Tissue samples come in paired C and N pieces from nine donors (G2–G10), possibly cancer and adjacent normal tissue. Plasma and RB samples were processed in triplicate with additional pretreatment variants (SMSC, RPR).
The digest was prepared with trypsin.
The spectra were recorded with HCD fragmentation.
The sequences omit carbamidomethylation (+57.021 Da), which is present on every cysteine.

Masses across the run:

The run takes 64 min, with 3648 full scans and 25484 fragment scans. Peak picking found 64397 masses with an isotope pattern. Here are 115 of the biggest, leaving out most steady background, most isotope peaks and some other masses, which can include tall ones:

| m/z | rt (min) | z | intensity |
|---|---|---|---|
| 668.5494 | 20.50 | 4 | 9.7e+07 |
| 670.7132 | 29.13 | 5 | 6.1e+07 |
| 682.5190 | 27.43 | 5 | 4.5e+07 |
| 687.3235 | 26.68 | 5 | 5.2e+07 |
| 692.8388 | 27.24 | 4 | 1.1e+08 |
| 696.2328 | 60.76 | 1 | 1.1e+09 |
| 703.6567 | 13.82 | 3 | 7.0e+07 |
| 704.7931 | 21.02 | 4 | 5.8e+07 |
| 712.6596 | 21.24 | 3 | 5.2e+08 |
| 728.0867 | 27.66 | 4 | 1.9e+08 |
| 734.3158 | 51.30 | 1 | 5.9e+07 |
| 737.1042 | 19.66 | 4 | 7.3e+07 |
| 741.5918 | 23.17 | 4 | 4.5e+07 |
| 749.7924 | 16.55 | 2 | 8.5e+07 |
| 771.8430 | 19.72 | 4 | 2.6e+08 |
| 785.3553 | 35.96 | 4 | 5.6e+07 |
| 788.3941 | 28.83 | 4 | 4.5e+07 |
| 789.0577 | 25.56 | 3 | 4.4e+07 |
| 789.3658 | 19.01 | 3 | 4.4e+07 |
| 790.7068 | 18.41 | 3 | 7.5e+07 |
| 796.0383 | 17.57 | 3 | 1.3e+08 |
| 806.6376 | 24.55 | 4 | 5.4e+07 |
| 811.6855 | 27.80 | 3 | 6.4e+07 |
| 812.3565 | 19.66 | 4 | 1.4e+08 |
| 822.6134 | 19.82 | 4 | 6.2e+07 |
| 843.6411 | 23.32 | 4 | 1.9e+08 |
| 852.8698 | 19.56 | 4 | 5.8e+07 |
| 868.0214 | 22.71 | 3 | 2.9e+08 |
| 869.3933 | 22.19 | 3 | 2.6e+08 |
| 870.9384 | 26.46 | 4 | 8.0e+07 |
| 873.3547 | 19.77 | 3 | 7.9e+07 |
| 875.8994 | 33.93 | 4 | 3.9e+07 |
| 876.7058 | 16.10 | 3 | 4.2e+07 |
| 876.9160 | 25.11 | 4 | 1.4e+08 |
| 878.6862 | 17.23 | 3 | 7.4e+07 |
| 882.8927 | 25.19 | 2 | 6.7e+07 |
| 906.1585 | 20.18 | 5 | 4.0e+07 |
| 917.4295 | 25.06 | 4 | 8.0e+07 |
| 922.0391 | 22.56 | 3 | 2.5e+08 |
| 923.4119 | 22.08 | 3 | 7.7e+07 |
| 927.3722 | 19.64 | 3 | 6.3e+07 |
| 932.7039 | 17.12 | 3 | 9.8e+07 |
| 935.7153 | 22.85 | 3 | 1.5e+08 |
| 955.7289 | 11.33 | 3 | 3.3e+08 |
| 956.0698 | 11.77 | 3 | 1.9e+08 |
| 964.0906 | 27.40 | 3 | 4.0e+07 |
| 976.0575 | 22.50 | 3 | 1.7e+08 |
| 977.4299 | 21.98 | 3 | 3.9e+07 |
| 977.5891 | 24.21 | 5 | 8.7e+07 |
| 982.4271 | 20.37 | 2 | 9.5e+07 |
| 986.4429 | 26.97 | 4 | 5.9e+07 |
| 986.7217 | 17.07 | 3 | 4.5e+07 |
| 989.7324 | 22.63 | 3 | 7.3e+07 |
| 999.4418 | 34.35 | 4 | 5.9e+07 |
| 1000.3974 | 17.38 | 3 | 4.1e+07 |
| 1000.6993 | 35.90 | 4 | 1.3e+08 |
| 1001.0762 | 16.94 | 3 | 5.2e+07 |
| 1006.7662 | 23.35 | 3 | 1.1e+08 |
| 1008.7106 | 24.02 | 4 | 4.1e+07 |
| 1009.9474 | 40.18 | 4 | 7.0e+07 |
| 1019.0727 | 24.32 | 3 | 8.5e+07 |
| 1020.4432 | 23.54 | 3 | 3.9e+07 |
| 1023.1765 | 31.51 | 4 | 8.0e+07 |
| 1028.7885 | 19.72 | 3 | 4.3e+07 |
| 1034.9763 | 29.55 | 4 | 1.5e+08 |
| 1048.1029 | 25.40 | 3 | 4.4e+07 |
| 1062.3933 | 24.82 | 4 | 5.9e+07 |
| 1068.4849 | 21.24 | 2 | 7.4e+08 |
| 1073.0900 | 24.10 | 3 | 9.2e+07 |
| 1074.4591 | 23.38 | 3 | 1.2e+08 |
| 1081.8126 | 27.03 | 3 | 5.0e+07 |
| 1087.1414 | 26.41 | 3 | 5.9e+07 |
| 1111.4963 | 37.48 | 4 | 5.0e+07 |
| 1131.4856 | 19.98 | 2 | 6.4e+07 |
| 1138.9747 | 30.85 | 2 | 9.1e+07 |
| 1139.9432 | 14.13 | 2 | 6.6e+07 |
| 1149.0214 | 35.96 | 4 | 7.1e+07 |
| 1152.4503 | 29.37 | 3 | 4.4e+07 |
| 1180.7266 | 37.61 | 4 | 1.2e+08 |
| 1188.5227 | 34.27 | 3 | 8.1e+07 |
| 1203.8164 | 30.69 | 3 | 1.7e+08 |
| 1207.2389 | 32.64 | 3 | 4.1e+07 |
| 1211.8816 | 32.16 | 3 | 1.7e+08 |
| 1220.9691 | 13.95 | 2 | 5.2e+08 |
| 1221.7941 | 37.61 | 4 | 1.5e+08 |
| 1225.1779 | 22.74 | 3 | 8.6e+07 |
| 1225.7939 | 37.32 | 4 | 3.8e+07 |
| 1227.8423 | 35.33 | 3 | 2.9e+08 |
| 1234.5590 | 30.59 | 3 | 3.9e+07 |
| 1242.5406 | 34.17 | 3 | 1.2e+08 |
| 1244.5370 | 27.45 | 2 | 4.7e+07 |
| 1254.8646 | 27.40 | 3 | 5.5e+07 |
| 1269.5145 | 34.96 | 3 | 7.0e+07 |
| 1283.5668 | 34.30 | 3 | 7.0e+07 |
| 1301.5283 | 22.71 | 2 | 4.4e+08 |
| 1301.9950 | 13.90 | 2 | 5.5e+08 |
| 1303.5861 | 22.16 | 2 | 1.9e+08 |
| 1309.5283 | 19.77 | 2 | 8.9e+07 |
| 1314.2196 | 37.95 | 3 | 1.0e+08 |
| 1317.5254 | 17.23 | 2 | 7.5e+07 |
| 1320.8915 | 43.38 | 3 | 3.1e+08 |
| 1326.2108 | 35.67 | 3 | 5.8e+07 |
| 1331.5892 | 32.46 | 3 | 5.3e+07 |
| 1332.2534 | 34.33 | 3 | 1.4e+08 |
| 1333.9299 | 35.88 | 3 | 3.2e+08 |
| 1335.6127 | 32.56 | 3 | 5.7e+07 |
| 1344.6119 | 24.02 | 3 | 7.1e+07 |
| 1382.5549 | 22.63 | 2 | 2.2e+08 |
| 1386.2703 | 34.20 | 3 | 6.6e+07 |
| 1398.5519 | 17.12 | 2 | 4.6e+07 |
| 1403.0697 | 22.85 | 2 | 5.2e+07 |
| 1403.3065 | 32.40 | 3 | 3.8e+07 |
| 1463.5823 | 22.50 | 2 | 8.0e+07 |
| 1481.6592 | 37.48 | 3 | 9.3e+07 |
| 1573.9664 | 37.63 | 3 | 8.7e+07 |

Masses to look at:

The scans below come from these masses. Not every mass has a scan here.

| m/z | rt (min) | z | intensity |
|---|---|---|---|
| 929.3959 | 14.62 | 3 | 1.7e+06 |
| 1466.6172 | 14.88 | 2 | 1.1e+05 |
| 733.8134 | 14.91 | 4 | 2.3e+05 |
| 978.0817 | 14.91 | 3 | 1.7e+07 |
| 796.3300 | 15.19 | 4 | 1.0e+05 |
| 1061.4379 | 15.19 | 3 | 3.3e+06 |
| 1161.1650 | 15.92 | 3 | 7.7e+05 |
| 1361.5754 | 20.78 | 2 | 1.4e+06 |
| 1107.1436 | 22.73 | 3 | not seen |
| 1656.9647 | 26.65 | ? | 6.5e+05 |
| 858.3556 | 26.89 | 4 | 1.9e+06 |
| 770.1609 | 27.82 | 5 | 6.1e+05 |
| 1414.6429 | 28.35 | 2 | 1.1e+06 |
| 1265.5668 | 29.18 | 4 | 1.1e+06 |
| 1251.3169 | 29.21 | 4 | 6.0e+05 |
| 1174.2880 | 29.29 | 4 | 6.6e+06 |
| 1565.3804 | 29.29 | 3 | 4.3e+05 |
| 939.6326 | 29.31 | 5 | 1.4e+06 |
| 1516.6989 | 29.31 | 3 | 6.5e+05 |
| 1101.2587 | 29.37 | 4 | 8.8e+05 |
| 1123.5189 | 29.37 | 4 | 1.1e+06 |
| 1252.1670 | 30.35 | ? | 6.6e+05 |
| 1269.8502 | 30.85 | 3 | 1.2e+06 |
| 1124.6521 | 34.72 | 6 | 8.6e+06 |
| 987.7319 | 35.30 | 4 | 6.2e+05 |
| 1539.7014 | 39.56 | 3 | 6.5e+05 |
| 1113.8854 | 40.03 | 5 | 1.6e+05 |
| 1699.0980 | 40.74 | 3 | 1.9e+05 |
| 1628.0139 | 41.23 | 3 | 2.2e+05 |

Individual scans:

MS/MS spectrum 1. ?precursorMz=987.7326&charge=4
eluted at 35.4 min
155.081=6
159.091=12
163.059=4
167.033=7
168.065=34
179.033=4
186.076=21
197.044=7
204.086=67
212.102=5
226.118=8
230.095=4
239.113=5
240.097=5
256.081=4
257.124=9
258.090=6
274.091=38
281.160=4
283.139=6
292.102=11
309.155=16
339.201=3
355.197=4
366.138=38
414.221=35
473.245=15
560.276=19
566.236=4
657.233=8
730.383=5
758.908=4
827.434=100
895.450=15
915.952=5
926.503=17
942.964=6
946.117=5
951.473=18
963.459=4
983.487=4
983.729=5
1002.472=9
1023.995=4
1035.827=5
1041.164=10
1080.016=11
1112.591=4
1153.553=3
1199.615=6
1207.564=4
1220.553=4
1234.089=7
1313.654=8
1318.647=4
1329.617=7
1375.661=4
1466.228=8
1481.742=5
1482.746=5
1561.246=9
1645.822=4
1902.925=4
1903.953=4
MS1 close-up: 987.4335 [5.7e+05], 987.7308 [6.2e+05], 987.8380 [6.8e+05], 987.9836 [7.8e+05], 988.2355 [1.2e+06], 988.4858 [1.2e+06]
Fragment matches: 473.245 is y5 | 560.276 is y6 | 730.383 is y8 | 827.434 is y9 | 414.221 is y9++ | 926.503 is y10 | 1112.591 is y11 | 1199.615 is y12 | 1313.654 is y13 | 1481.742 is y15 | 895.450 is y18++ | 1023.995 is y20++ | 257.124 is b2 | 915.952 is b19++ | 951.473 is b20++ | 1080.016 is b22++ | 1234.089 is b25++ | 1561.246 is b31++ | 239.113 is b2-H2O | 240.097 is b2-NH3 | 942.964 is b20-NH3++ | 155.081 is internal PG | 212.102 is internal PN | 226.118 is internal QP | 230.095 is internal PC-CO | 258.090 is internal PC | 283.139 is internal NPA | 309.155 is internal PPN | 339.201 is internal PQL | 355.197 is internal PGLS | 566.236 is internal PCPPN | 159.091 is imm W | 1482.746 is y15 13C
Top candidate: QQPQLPRPPTTGGSEGAGAAPCPPNPANSWVPGLSPGGSR, highly likely, 90%

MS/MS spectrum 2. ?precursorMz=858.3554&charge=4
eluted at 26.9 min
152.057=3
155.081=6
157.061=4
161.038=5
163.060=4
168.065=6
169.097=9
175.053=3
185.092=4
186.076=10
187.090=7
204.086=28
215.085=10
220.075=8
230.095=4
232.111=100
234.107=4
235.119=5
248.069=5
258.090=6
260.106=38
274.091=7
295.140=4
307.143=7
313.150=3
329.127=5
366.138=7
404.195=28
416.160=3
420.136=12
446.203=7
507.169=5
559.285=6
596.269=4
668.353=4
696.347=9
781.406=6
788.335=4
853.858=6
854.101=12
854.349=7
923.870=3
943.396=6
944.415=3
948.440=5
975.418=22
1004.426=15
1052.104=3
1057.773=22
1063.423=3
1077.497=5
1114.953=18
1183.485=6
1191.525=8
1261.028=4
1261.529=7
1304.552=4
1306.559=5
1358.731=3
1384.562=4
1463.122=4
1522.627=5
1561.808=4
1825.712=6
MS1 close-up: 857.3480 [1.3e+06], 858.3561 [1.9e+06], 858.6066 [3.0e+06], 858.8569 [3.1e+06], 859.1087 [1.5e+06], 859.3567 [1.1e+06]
Fragment matches: 307.143 is y2 | 404.195 is y3 | 948.440 is y7 | 1191.525 is y9 | 596.269 is y9++ | 1306.559 is y10 | 1522.627 is y12 | 1114.953 is y18++ | 1183.485 is y19++ | 975.418 is y24+++ | 1004.426 is y25+++ | 1057.773 is y26+++ | 260.106 is b2 | 420.136 is b3 | 507.169 is b4 | 232.111 is a2 | 853.858 is parent-H2O++++ | 854.101 is parent-NH3++++ | 155.081 is internal PG | 185.092 is internal SP | 220.075 is internal CS-CO | 230.095 is internal PC-CO | 235.119 is internal HP | 248.069 is internal CS | 258.090 is internal PC | 295.140 is internal PSQ-H2O | 313.150 is internal PSQ | 446.203 is internal PGYQ | 559.285 is internal PGYQL | 696.347 is internal PGYQLH | 854.349 is parent-NH3++++ 13C
Top candidate: CVCSPGYQLHPSQAYCTDDNECLRDPCK, highly likely, 90%

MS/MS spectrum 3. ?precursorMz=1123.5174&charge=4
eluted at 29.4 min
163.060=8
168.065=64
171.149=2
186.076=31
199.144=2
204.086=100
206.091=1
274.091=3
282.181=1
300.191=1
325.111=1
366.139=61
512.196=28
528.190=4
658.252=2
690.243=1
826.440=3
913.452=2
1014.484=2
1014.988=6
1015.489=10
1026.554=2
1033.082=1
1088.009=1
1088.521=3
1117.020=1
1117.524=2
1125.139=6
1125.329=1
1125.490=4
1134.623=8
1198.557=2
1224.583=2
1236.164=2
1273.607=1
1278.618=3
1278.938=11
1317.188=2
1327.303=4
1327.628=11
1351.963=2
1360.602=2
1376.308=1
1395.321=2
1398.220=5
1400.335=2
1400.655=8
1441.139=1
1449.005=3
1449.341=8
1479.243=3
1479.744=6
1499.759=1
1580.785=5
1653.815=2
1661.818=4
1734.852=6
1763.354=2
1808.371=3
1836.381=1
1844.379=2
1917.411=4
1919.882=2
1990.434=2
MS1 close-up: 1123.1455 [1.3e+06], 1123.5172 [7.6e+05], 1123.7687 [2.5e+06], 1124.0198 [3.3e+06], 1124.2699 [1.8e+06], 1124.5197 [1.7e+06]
Fragment matches: 826.440 is y7 | 1026.554 is y9 | 199.144 is b2 | 300.191 is b3 | 282.181 is b3-H2O | 171.149 is a2 | 168.065 is HexNAc-2H2O | 186.076 is HexNAc-H2O | 204.086 is HexNAc | 274.091 is NeuAc-H2O | 366.139 is HexHexNAc | 512.196 is HexHexNAcFuc | 528.190 is Hex2HexNAc | 1033.082 is Y0++ | 1134.623 is Y1++ | 1236.164 is Y2++ | 1317.188 is Y3++ | 1398.220 is Y4++ | 1479.243 is Y5++ | 1479.744 is Y5++ 13C
Top candidate: VVTVAALGTN[Glycan:HexNAc5Hex6Fuc1NeuAc1]ISIHKDEIGK as its M+1 isotope, highly likely, 90%

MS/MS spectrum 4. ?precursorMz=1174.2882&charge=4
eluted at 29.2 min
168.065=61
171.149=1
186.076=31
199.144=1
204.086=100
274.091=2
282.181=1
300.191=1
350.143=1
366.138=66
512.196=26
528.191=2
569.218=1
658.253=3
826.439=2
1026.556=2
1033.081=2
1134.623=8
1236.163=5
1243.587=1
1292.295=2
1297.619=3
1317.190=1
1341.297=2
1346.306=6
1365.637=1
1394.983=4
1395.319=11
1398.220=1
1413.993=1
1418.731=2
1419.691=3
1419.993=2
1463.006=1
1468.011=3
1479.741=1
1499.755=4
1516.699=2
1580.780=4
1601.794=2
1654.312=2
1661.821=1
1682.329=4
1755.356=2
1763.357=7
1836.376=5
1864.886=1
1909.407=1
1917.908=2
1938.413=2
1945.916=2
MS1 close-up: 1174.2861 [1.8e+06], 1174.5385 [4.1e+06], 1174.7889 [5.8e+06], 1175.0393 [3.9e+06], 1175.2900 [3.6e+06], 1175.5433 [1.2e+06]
Fragment matches: 826.439 is y7 | 1026.556 is y9 | 199.144 is b2 | 300.191 is b3 | 282.181 is b3-H2O | 171.149 is a2 | 168.065 is HexNAc-2H2O | 186.076 is HexNAc-H2O | 204.086 is HexNAc | 366.138 is HexHexNAc | 512.196 is HexHexNAcFuc | 528.191 is Hex2HexNAc | 1033.081 is Y0++ | 1134.623 is Y1++ | 1236.163 is Y2++ | 1317.190 is Y3++ | 1398.220 is Y4++
Top candidate: VVTVAALGTNISIHKDEIGK carrying about 2629 Da of N-glycan of unsettled composition, highly likely, 90%

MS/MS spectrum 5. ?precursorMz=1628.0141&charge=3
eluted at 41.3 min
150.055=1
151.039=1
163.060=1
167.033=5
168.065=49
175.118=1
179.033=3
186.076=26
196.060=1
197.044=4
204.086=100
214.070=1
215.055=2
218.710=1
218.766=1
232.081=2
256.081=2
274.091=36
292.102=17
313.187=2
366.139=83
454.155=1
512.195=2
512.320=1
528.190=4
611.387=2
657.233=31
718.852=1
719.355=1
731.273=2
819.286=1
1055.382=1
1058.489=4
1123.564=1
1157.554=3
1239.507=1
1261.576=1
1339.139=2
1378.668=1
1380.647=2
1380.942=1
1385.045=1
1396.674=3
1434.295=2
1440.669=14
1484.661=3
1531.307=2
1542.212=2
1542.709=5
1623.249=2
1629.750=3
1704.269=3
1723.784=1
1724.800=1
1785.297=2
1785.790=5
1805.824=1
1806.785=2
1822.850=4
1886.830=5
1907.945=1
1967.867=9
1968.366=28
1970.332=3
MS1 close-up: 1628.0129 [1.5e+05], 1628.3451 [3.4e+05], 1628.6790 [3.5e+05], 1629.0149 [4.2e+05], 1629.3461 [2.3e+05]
Fragment matches: 175.118 is y1 | 512.320 is b5 | 611.387 is b6 | 1123.564 is b10 | 1396.674 is b12 | 1723.784 is b15 | 1822.850 is b16 | 1378.668 is b12-H2O | 1805.824 is b16-NH3 | 168.065 is HexNAc-2H2O | 186.076 is HexNAc-H2O | 204.086 is HexNAc | 274.091 is NeuAc-H2O | 292.102 is NeuAc | 366.139 is HexHexNAc | 528.190 is Hex2HexNAc | 657.233 is HexHexNAcNeuAc | 1339.139 is Y0++ | 1440.669 is Y1++ | 1542.212 is Y2++ | 1623.249 is Y3++ | 1704.269 is Y4++ | 1785.297 is Y5++ | 313.187 is internal ALQ | 1542.709 is Y2++ 13C | 1724.800 is b15 13C | 1785.790 is Y5++ 13C
Top candidate: KALQAVYSMMSWPDDVPPEGWNR carrying about 2205 Da of N-glycan of unsettled composition, highly likely, 90%

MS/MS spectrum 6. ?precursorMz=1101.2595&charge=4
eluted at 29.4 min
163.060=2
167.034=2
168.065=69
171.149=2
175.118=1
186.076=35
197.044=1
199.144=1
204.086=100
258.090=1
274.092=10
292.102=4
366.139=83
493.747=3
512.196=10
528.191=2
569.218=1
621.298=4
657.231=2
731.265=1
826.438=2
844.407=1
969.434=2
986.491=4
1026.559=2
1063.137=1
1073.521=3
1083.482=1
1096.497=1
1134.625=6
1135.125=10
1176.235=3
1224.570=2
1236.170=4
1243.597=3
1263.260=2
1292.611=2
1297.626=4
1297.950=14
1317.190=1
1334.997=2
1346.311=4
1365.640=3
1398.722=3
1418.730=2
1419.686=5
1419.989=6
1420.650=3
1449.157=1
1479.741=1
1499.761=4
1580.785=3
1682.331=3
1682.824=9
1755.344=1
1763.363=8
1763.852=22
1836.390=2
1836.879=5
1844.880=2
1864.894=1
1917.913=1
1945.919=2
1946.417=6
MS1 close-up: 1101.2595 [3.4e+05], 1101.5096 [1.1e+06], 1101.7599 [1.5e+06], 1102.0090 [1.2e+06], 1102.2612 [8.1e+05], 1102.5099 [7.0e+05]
Fragment matches: no assignments
Top candidate: unknown

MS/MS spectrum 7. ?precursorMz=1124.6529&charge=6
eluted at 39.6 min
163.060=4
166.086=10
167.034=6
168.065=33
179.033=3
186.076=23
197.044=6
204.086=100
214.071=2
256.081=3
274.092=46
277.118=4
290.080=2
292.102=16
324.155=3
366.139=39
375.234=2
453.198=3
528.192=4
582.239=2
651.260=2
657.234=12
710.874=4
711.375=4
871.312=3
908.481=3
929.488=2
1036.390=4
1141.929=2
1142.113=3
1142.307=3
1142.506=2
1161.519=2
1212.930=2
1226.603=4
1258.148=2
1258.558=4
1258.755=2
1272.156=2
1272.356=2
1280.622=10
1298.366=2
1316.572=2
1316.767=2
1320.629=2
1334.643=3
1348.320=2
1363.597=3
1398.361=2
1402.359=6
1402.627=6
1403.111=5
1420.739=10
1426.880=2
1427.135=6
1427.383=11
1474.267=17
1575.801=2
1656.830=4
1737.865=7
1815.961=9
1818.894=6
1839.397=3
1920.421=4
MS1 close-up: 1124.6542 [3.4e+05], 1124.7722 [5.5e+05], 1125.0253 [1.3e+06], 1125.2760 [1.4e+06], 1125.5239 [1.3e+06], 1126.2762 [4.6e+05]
Fragment matches: no assignments
Top candidate: not identified

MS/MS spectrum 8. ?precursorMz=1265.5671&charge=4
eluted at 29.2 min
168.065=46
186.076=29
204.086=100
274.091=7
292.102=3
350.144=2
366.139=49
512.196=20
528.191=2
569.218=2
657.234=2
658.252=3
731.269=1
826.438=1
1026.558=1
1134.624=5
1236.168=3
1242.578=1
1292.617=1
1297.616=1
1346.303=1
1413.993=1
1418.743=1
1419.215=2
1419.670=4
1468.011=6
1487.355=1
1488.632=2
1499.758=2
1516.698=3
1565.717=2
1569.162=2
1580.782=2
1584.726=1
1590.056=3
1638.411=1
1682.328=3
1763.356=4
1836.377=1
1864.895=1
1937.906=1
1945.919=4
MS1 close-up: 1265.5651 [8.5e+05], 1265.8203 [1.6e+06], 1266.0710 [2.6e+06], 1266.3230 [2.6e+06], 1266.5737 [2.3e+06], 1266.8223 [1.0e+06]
Fragment matches: no assignments
Top candidate: unassigned

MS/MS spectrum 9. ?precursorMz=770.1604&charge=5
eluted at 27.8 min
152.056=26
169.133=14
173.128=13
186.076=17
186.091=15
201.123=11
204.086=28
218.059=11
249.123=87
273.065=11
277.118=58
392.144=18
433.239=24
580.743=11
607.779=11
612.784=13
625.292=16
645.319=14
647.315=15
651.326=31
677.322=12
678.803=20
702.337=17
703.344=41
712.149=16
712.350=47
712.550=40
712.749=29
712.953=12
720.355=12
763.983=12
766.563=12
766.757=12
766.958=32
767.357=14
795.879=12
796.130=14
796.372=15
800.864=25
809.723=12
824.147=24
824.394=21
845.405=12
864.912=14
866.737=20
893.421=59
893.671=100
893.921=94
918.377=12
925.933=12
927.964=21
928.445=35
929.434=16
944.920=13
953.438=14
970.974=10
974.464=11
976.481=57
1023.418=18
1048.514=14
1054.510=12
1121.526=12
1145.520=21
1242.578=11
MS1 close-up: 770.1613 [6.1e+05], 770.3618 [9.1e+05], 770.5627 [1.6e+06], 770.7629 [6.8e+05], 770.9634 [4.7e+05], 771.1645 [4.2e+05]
Fragment matches: 433.239 is y4 | 645.319 is y6 | 702.337 is y7 | 928.445 is y9 | 927.964 is y18++ | 976.481 is y19++ | 651.326 is y19+++ | 1048.514 is y21++ | 866.737 is y26+++ | 277.118 is b2 | 392.144 is b3 | 824.394 is b6 | 953.438 is b7 | 1121.526 is b9 | 625.292 is b10++ | 796.372 is b14++ | 249.123 is a2 | 766.563 is parent-H2O^5 | 766.757 is parent-NH3^5 | 766.958 is parent-NH3^5 13C
Top candidate: FEDYLREPAQGDLGCGSPPHRPPAPSSPEGPDTGQK, highly likely, 90%

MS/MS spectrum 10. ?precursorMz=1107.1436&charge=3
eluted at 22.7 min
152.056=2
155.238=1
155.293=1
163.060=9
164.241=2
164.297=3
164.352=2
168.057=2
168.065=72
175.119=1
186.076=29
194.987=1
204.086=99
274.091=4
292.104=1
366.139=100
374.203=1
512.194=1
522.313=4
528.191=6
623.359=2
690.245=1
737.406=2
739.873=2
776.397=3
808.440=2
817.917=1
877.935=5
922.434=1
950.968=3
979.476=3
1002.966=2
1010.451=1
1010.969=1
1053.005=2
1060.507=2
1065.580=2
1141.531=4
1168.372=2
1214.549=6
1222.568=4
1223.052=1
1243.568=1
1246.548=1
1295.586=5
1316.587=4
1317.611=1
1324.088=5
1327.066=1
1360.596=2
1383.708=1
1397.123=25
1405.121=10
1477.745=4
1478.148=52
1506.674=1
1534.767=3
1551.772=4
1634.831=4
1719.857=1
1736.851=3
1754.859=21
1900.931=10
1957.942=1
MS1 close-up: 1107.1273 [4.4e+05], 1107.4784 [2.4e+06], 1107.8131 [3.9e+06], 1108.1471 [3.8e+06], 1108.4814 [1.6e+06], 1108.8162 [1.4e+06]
Fragment matches: 175.119 is y1 | 522.313 is y4 | 623.359 is y5 | 737.406 is y6 | 168.065 is HexNAc-2H2O | 186.076 is HexNAc-H2O | 204.086 is HexNAc | 274.091 is NeuAc-H2O | 292.104 is NeuAc | 366.139 is HexHexNAc | 512.194 is HexHexNAcFuc | 528.191 is Hex2HexNAc | 1002.966 is Y4++ | 1477.745 is Y1
Top candidate: AFRYNTSFIR plus an N-glycan near 2044 Da; its composition is open, taking the precursor as the M+1 isotope peak, highly likely, 90%

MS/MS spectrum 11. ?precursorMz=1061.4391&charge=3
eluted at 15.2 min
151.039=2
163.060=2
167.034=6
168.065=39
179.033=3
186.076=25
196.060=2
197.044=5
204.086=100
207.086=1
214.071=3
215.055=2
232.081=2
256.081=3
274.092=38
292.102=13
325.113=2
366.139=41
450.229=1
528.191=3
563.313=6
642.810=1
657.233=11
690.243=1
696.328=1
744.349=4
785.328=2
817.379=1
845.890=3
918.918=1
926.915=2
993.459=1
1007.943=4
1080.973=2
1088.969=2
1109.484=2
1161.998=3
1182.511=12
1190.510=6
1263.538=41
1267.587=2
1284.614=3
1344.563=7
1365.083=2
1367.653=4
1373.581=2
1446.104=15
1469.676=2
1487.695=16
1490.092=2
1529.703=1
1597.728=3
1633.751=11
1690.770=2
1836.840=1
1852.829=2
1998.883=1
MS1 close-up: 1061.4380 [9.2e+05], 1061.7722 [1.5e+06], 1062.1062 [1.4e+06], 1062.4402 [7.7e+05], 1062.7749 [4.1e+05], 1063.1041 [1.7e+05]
Fragment matches: 450.229 is y4 | 563.313 is y5 | 993.459 is y9 | 817.379 is b7-H2O | 168.065 is HexNAc-2H2O | 186.076 is HexNAc-H2O | 204.086 is HexNAc | 274.092 is NeuAc-H2O | 292.102 is NeuAc | 366.139 is HexHexNAc | 528.191 is Hex2HexNAc | 642.810 is Y0++ | 657.233 is HexHexNAcNeuAc | 744.349 is Y1++ | 845.890 is Y2++ | 918.918 is Y2+Fuc++ | 926.915 is Y3++ | 1007.943 is Y4++ | 1088.969 is Y5++ | 1284.614 is Y0 | 1487.695 is Y1 | 1633.751 is Y1+Fuc | 1690.770 is Y2 | 1836.840 is Y2+Fuc | 1852.829 is Y3
Top candidate: YKN[Glycan:HexNAc4Hex4Fuc1NeuAc1]NSDISSTR, highly likely, 90%

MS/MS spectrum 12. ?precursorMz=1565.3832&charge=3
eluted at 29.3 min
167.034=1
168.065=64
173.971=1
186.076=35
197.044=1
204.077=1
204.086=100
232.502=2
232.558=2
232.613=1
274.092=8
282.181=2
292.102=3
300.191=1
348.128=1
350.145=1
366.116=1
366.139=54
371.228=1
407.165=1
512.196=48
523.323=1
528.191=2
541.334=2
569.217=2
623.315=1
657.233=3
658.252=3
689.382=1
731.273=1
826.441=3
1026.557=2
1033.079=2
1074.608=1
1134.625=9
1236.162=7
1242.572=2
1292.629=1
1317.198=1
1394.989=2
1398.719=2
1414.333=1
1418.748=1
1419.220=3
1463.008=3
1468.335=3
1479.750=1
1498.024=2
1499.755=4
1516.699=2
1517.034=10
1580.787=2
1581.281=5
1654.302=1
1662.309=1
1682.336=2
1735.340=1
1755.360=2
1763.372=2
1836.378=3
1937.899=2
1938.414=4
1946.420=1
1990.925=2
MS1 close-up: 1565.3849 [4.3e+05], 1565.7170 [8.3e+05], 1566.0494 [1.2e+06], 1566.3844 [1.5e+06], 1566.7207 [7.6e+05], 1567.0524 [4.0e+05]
Fragment matches: 689.382 is y6 | 826.441 is y7 | 1026.557 is y9 | 300.191 is b3 | 541.334 is b6 | 282.181 is b3-H2O | 523.323 is b6-H2O | 168.065 is HexNAc-2H2O | 186.076 is HexNAc-H2O | 204.086 is HexNAc | 274.092 is NeuAc-H2O | 292.102 is NeuAc | 366.139 is HexHexNAc | 512.196 is HexHexNAcFuc | 528.191 is Hex2HexNAc | 657.233 is HexHexNAcNeuAc | 1033.079 is Y0++ | 1134.625 is Y1++ | 1236.162 is Y2++ | 1317.198 is Y3++ | 371.228 is internal VTVA
Top candidate: VVTVAALGTN[Glycan:HexNAc6Hex6Fuc1NeuAc1]ISIHKDEIGK as its M+1 isotope, highly likely, 90%

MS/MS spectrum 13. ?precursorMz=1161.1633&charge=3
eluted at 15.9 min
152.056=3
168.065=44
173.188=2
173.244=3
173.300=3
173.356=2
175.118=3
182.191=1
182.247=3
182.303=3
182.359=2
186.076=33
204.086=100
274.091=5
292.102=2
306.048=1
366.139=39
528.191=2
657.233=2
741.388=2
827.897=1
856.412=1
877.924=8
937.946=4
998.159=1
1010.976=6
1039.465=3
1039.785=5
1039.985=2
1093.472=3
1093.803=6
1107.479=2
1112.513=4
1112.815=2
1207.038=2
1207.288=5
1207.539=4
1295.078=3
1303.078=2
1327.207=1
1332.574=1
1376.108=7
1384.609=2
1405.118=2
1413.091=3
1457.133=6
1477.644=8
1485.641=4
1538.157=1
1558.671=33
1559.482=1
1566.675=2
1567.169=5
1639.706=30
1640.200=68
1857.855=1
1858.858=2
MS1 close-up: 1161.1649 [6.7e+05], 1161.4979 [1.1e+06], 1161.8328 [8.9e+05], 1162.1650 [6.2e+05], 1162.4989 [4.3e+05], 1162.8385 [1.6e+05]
Fragment matches: no assignments
Top candidate: no peptide assigned

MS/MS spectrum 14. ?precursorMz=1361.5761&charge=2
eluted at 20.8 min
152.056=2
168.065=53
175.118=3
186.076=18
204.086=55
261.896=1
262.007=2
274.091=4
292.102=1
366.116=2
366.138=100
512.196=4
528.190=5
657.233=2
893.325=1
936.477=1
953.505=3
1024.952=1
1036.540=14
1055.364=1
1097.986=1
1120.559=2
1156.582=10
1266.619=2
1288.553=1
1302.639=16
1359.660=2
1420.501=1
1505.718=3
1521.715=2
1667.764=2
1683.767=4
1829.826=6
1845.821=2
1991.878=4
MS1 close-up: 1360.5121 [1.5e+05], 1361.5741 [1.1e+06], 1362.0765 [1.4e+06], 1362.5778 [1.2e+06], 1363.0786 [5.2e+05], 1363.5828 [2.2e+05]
Fragment matches: no assignments
Top candidate: not identified

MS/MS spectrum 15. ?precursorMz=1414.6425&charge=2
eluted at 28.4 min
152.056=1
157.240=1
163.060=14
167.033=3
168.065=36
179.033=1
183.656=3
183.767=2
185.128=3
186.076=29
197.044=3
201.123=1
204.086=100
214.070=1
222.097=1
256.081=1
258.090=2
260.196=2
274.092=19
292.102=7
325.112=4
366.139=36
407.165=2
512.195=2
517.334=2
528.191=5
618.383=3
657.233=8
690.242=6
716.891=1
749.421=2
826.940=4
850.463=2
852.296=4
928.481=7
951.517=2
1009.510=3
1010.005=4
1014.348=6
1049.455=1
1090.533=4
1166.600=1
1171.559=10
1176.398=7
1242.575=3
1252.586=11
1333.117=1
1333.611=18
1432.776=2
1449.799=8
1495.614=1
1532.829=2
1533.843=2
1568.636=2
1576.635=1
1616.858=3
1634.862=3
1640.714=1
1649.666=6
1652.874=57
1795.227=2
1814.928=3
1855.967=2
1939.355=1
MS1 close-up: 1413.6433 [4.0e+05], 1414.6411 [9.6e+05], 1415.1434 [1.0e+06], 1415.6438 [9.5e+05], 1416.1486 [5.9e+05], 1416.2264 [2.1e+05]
Fragment matches: 260.196 is y2 | 517.334 is y5 | 618.383 is y6 | 749.421 is y7 | 850.463 is y8 | 951.517 is y9 | 1166.600 is y11 | 185.128 is b2 | 168.065 is HexNAc-2H2O | 186.076 is HexNAc-H2O | 204.086 is HexNAc | 366.139 is HexHexNAc | 528.191 is Hex2HexNAc | 826.940 is Y1++ | 928.481 is Y2++ | 1009.510 is Y3++ | 1090.533 is Y4++ | 1171.559 is Y5++ | 1449.799 is Y0 | 1652.874 is Y1 | 1855.967 is Y2 | 201.123 is internal VT | 1010.005 is Y3++ 13C
Top candidate: LAVTNTTMTGTVLK with an N-glycan of about 1378 Da, composition not settled, highly likely, 90%

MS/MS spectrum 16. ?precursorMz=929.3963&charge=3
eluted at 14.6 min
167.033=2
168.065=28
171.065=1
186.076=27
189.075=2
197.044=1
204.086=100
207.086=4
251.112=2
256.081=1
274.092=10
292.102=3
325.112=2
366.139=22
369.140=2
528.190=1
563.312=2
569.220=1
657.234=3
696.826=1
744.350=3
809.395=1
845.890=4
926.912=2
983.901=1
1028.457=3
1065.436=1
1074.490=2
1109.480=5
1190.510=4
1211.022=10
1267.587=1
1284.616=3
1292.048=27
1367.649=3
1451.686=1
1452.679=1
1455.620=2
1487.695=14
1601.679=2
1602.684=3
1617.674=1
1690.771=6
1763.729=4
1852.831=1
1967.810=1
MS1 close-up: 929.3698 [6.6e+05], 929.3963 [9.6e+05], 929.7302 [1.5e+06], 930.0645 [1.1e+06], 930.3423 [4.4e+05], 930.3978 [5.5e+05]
Fragment matches: no assignments
Top candidate: unknown

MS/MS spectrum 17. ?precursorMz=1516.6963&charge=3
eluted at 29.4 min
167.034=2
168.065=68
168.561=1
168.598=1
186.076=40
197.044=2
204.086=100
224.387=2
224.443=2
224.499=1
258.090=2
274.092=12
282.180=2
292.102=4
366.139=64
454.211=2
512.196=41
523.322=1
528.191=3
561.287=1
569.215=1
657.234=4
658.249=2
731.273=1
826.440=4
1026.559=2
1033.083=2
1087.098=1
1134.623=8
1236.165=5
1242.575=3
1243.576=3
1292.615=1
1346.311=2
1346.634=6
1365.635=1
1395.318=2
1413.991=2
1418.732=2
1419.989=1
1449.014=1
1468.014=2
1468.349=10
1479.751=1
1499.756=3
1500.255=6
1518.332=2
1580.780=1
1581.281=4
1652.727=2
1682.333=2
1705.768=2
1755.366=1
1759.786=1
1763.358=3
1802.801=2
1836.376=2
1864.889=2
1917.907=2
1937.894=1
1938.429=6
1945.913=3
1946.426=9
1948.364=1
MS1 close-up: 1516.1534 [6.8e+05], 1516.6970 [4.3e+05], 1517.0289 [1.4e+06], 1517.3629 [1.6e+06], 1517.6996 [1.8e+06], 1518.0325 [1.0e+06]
Fragment matches: no assignments
Top candidate: no reliable match

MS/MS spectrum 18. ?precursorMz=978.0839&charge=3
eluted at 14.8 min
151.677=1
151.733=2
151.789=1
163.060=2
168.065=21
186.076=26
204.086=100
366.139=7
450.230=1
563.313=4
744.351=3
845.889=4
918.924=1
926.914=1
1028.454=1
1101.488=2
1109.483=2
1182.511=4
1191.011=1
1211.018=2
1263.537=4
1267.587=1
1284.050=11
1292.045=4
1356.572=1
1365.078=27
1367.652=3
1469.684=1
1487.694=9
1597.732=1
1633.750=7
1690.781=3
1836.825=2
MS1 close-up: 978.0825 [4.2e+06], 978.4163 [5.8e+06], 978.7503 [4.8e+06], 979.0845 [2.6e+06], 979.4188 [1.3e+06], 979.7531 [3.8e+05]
Fragment matches: 450.230 is y4 | 563.313 is y5 | 168.065 is HexNAc-2H2O | 186.076 is HexNAc-H2O | 204.086 is HexNAc | 366.139 is HexHexNAc | 744.351 is Y1++ | 845.889 is Y2++ | 918.924 is Y2+Fuc++ | 926.914 is Y3++ | 1487.694 is Y1 | 1633.750 is Y1+Fuc | 1690.781 is Y2 | 1836.825 is Y2+Fuc
Top candidate: YKN[Glycan:HexNAc5Hex3Fuc1]NSDISSTR, highly likely, 90%

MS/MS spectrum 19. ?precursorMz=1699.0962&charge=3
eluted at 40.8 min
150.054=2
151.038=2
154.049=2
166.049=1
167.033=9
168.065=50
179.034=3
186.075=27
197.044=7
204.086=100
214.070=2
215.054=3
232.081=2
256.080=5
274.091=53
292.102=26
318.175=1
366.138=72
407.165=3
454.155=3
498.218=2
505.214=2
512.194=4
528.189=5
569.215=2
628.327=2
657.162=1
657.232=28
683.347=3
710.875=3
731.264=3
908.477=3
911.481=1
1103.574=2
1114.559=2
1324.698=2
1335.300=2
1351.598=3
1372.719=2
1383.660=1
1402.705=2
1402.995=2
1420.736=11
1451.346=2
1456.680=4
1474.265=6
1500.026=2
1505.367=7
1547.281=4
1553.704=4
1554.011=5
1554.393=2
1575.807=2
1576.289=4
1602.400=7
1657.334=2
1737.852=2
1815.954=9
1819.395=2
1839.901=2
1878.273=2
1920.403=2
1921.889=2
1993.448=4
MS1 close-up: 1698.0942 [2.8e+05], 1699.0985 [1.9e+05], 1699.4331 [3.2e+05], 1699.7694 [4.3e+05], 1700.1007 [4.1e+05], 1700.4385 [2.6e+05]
Fragment matches: 318.175 is y3 | 683.347 is y6 | 1420.736 is y13 | 710.875 is y13++ | 1815.954 is y17 | 908.477 is y17++ | 628.327 is b6 | 1324.698 is b13 | 1402.705 is y13-H2O | 498.218 is b5-NH3 | 911.481 is b9-H2O | 168.065 is HexNAc-2H2O | 186.075 is HexNAc-H2O | 204.086 is HexNAc | 274.091 is NeuAc-H2O | 292.102 is NeuAc | 366.138 is HexHexNAc | 512.194 is HexHexNAcFuc | 528.189 is Hex2HexNAc | 657.232 is HexHexNAcNeuAc | 1372.719 is Y0++ | 1474.265 is Y1++ | 1547.281 is Y1+Fuc++ | 1575.807 is Y2++ | 1737.852 is Y4++
Top candidate: IADTN[Glycan:HexNAc4Hex5Fuc1NeuAc2]ITSIPQGLPPSLTELHLDGNK, highly likely, 90%

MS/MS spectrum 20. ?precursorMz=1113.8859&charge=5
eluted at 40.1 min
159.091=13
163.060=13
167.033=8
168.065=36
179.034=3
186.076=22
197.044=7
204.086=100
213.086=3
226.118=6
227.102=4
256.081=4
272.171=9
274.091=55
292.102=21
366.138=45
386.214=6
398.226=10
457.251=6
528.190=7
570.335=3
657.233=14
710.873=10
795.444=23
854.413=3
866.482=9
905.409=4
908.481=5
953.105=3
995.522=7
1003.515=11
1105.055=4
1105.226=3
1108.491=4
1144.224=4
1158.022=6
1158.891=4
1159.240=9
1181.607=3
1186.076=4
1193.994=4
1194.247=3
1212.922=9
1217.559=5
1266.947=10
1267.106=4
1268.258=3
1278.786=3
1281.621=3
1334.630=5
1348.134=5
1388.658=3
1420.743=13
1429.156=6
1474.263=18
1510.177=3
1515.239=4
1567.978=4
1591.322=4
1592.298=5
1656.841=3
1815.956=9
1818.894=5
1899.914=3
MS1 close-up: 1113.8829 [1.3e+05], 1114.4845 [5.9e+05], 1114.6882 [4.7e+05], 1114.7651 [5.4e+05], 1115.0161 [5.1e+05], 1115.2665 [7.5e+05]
Fragment matches: no assignments
Top candidate: none found

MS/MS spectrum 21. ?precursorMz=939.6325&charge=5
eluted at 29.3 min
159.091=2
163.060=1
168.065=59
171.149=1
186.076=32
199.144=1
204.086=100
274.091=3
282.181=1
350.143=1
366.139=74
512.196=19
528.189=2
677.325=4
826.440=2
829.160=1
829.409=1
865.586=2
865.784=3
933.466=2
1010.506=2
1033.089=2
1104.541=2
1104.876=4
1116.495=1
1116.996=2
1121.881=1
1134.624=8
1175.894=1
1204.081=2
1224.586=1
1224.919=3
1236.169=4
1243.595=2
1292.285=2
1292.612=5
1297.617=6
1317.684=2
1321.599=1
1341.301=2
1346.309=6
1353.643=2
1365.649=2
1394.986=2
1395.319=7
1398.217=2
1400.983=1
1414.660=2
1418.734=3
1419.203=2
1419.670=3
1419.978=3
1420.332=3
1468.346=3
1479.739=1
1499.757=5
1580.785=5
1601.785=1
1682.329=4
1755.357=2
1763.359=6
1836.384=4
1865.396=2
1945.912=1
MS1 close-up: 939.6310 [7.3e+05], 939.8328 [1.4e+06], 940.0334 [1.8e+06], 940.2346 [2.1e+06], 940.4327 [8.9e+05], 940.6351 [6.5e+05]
Fragment matches: no assignments
Top candidate: no reliable match

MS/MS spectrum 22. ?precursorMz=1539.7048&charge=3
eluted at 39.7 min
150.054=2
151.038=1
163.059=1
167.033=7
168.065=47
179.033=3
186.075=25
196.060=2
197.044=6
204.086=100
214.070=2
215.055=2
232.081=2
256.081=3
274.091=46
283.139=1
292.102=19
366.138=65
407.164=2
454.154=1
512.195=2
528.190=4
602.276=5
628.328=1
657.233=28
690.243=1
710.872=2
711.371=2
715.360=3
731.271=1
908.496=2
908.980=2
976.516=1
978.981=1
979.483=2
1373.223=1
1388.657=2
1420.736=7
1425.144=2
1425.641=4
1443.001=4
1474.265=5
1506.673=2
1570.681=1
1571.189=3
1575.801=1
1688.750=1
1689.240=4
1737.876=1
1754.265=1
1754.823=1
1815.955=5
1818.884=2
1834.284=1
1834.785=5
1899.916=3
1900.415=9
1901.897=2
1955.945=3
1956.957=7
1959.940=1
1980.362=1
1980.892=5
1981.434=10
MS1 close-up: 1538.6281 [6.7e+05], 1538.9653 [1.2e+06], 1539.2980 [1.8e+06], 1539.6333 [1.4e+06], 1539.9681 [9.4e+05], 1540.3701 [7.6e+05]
Fragment matches: no assignments
Top candidate: not identified

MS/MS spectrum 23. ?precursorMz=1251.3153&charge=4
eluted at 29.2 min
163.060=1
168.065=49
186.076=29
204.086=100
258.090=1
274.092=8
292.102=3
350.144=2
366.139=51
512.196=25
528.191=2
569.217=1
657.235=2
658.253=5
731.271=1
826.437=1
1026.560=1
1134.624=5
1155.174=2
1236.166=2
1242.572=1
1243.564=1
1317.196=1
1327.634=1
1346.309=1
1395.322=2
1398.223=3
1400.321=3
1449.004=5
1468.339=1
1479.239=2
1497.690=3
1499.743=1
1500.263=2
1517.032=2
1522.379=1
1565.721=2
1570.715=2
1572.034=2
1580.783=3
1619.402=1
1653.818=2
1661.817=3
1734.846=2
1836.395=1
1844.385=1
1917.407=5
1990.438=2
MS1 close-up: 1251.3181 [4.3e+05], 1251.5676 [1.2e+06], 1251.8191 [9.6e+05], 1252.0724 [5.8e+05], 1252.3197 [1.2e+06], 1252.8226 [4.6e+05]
Fragment matches: no assignments
Top candidate: unassigned

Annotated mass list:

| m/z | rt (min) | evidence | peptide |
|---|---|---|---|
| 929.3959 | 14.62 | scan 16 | no label |
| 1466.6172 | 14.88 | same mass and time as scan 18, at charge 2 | YKN[Glycan:HexNAc5Hex3Fuc1]NSDISSTR |
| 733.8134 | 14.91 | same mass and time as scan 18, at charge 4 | YKN[Glycan:HexNAc5Hex3Fuc1]NSDISSTR |
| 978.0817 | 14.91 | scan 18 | YKN[Glycan:HexNAc5Hex3Fuc1]NSDISSTR |
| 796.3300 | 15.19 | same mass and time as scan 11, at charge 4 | YKN[Glycan:HexNAc4Hex4Fuc1NeuAc1]NSDISSTR |
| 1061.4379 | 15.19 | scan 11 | YKN[Glycan:HexNAc4Hex4Fuc1NeuAc1]NSDISSTR |
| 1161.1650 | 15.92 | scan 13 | no label |
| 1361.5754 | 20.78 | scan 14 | no label |
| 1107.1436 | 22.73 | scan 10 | AFRYNTSFIR, glycosylated (about 2044 Da of glycan, composition uncertain), taking the precursor as the M+1 isotope peak |
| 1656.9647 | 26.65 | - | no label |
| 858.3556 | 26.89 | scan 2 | CVCSPGYQLHPSQAYCTDDNECLRDPCK |
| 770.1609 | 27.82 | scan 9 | FEDYLREPAQGDLGCGSPPHRPPAPSSPEGPDTGQK |
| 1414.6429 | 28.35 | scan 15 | LAVTNTTMTGTVLK plus an N-glycan near 1378 Da; its composition is open |
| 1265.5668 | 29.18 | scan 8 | no label |
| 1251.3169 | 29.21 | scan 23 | no label |
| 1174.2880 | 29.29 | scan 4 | VVTVAALGTNISIHKDEIGK carrying about 2629 Da of N-glycan of unsettled composition |
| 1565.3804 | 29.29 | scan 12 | VVTVAALGTN[Glycan:HexNAc6Hex6Fuc1NeuAc1]ISIHKDEIGK as its M+1 isotope |
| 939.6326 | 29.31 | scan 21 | no label |
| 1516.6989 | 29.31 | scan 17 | no label |
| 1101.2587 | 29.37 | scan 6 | no label |
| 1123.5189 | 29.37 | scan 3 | VVTVAALGTN[Glycan:HexNAc5Hex6Fuc1NeuAc1]ISIHKDEIGK as its M+1 isotope |
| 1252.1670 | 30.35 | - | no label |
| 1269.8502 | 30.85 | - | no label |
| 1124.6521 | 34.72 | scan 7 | no label |
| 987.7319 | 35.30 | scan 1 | QQPQLPRPPTTGGSEGAGAAPCPPNPANSWVPGLSPGGSR |
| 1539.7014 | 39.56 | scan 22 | no label |
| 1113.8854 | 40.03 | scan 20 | no label |
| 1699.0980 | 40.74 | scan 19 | IADTN[Glycan:HexNAc4Hex5Fuc1NeuAc2]ITSIPQGLPPSLTELHLDGNK |
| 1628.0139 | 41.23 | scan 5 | KALQAVYSMMSWPDDVPPEGWNR, glycosylated (about 2205 Da of glycan, composition uncertain) |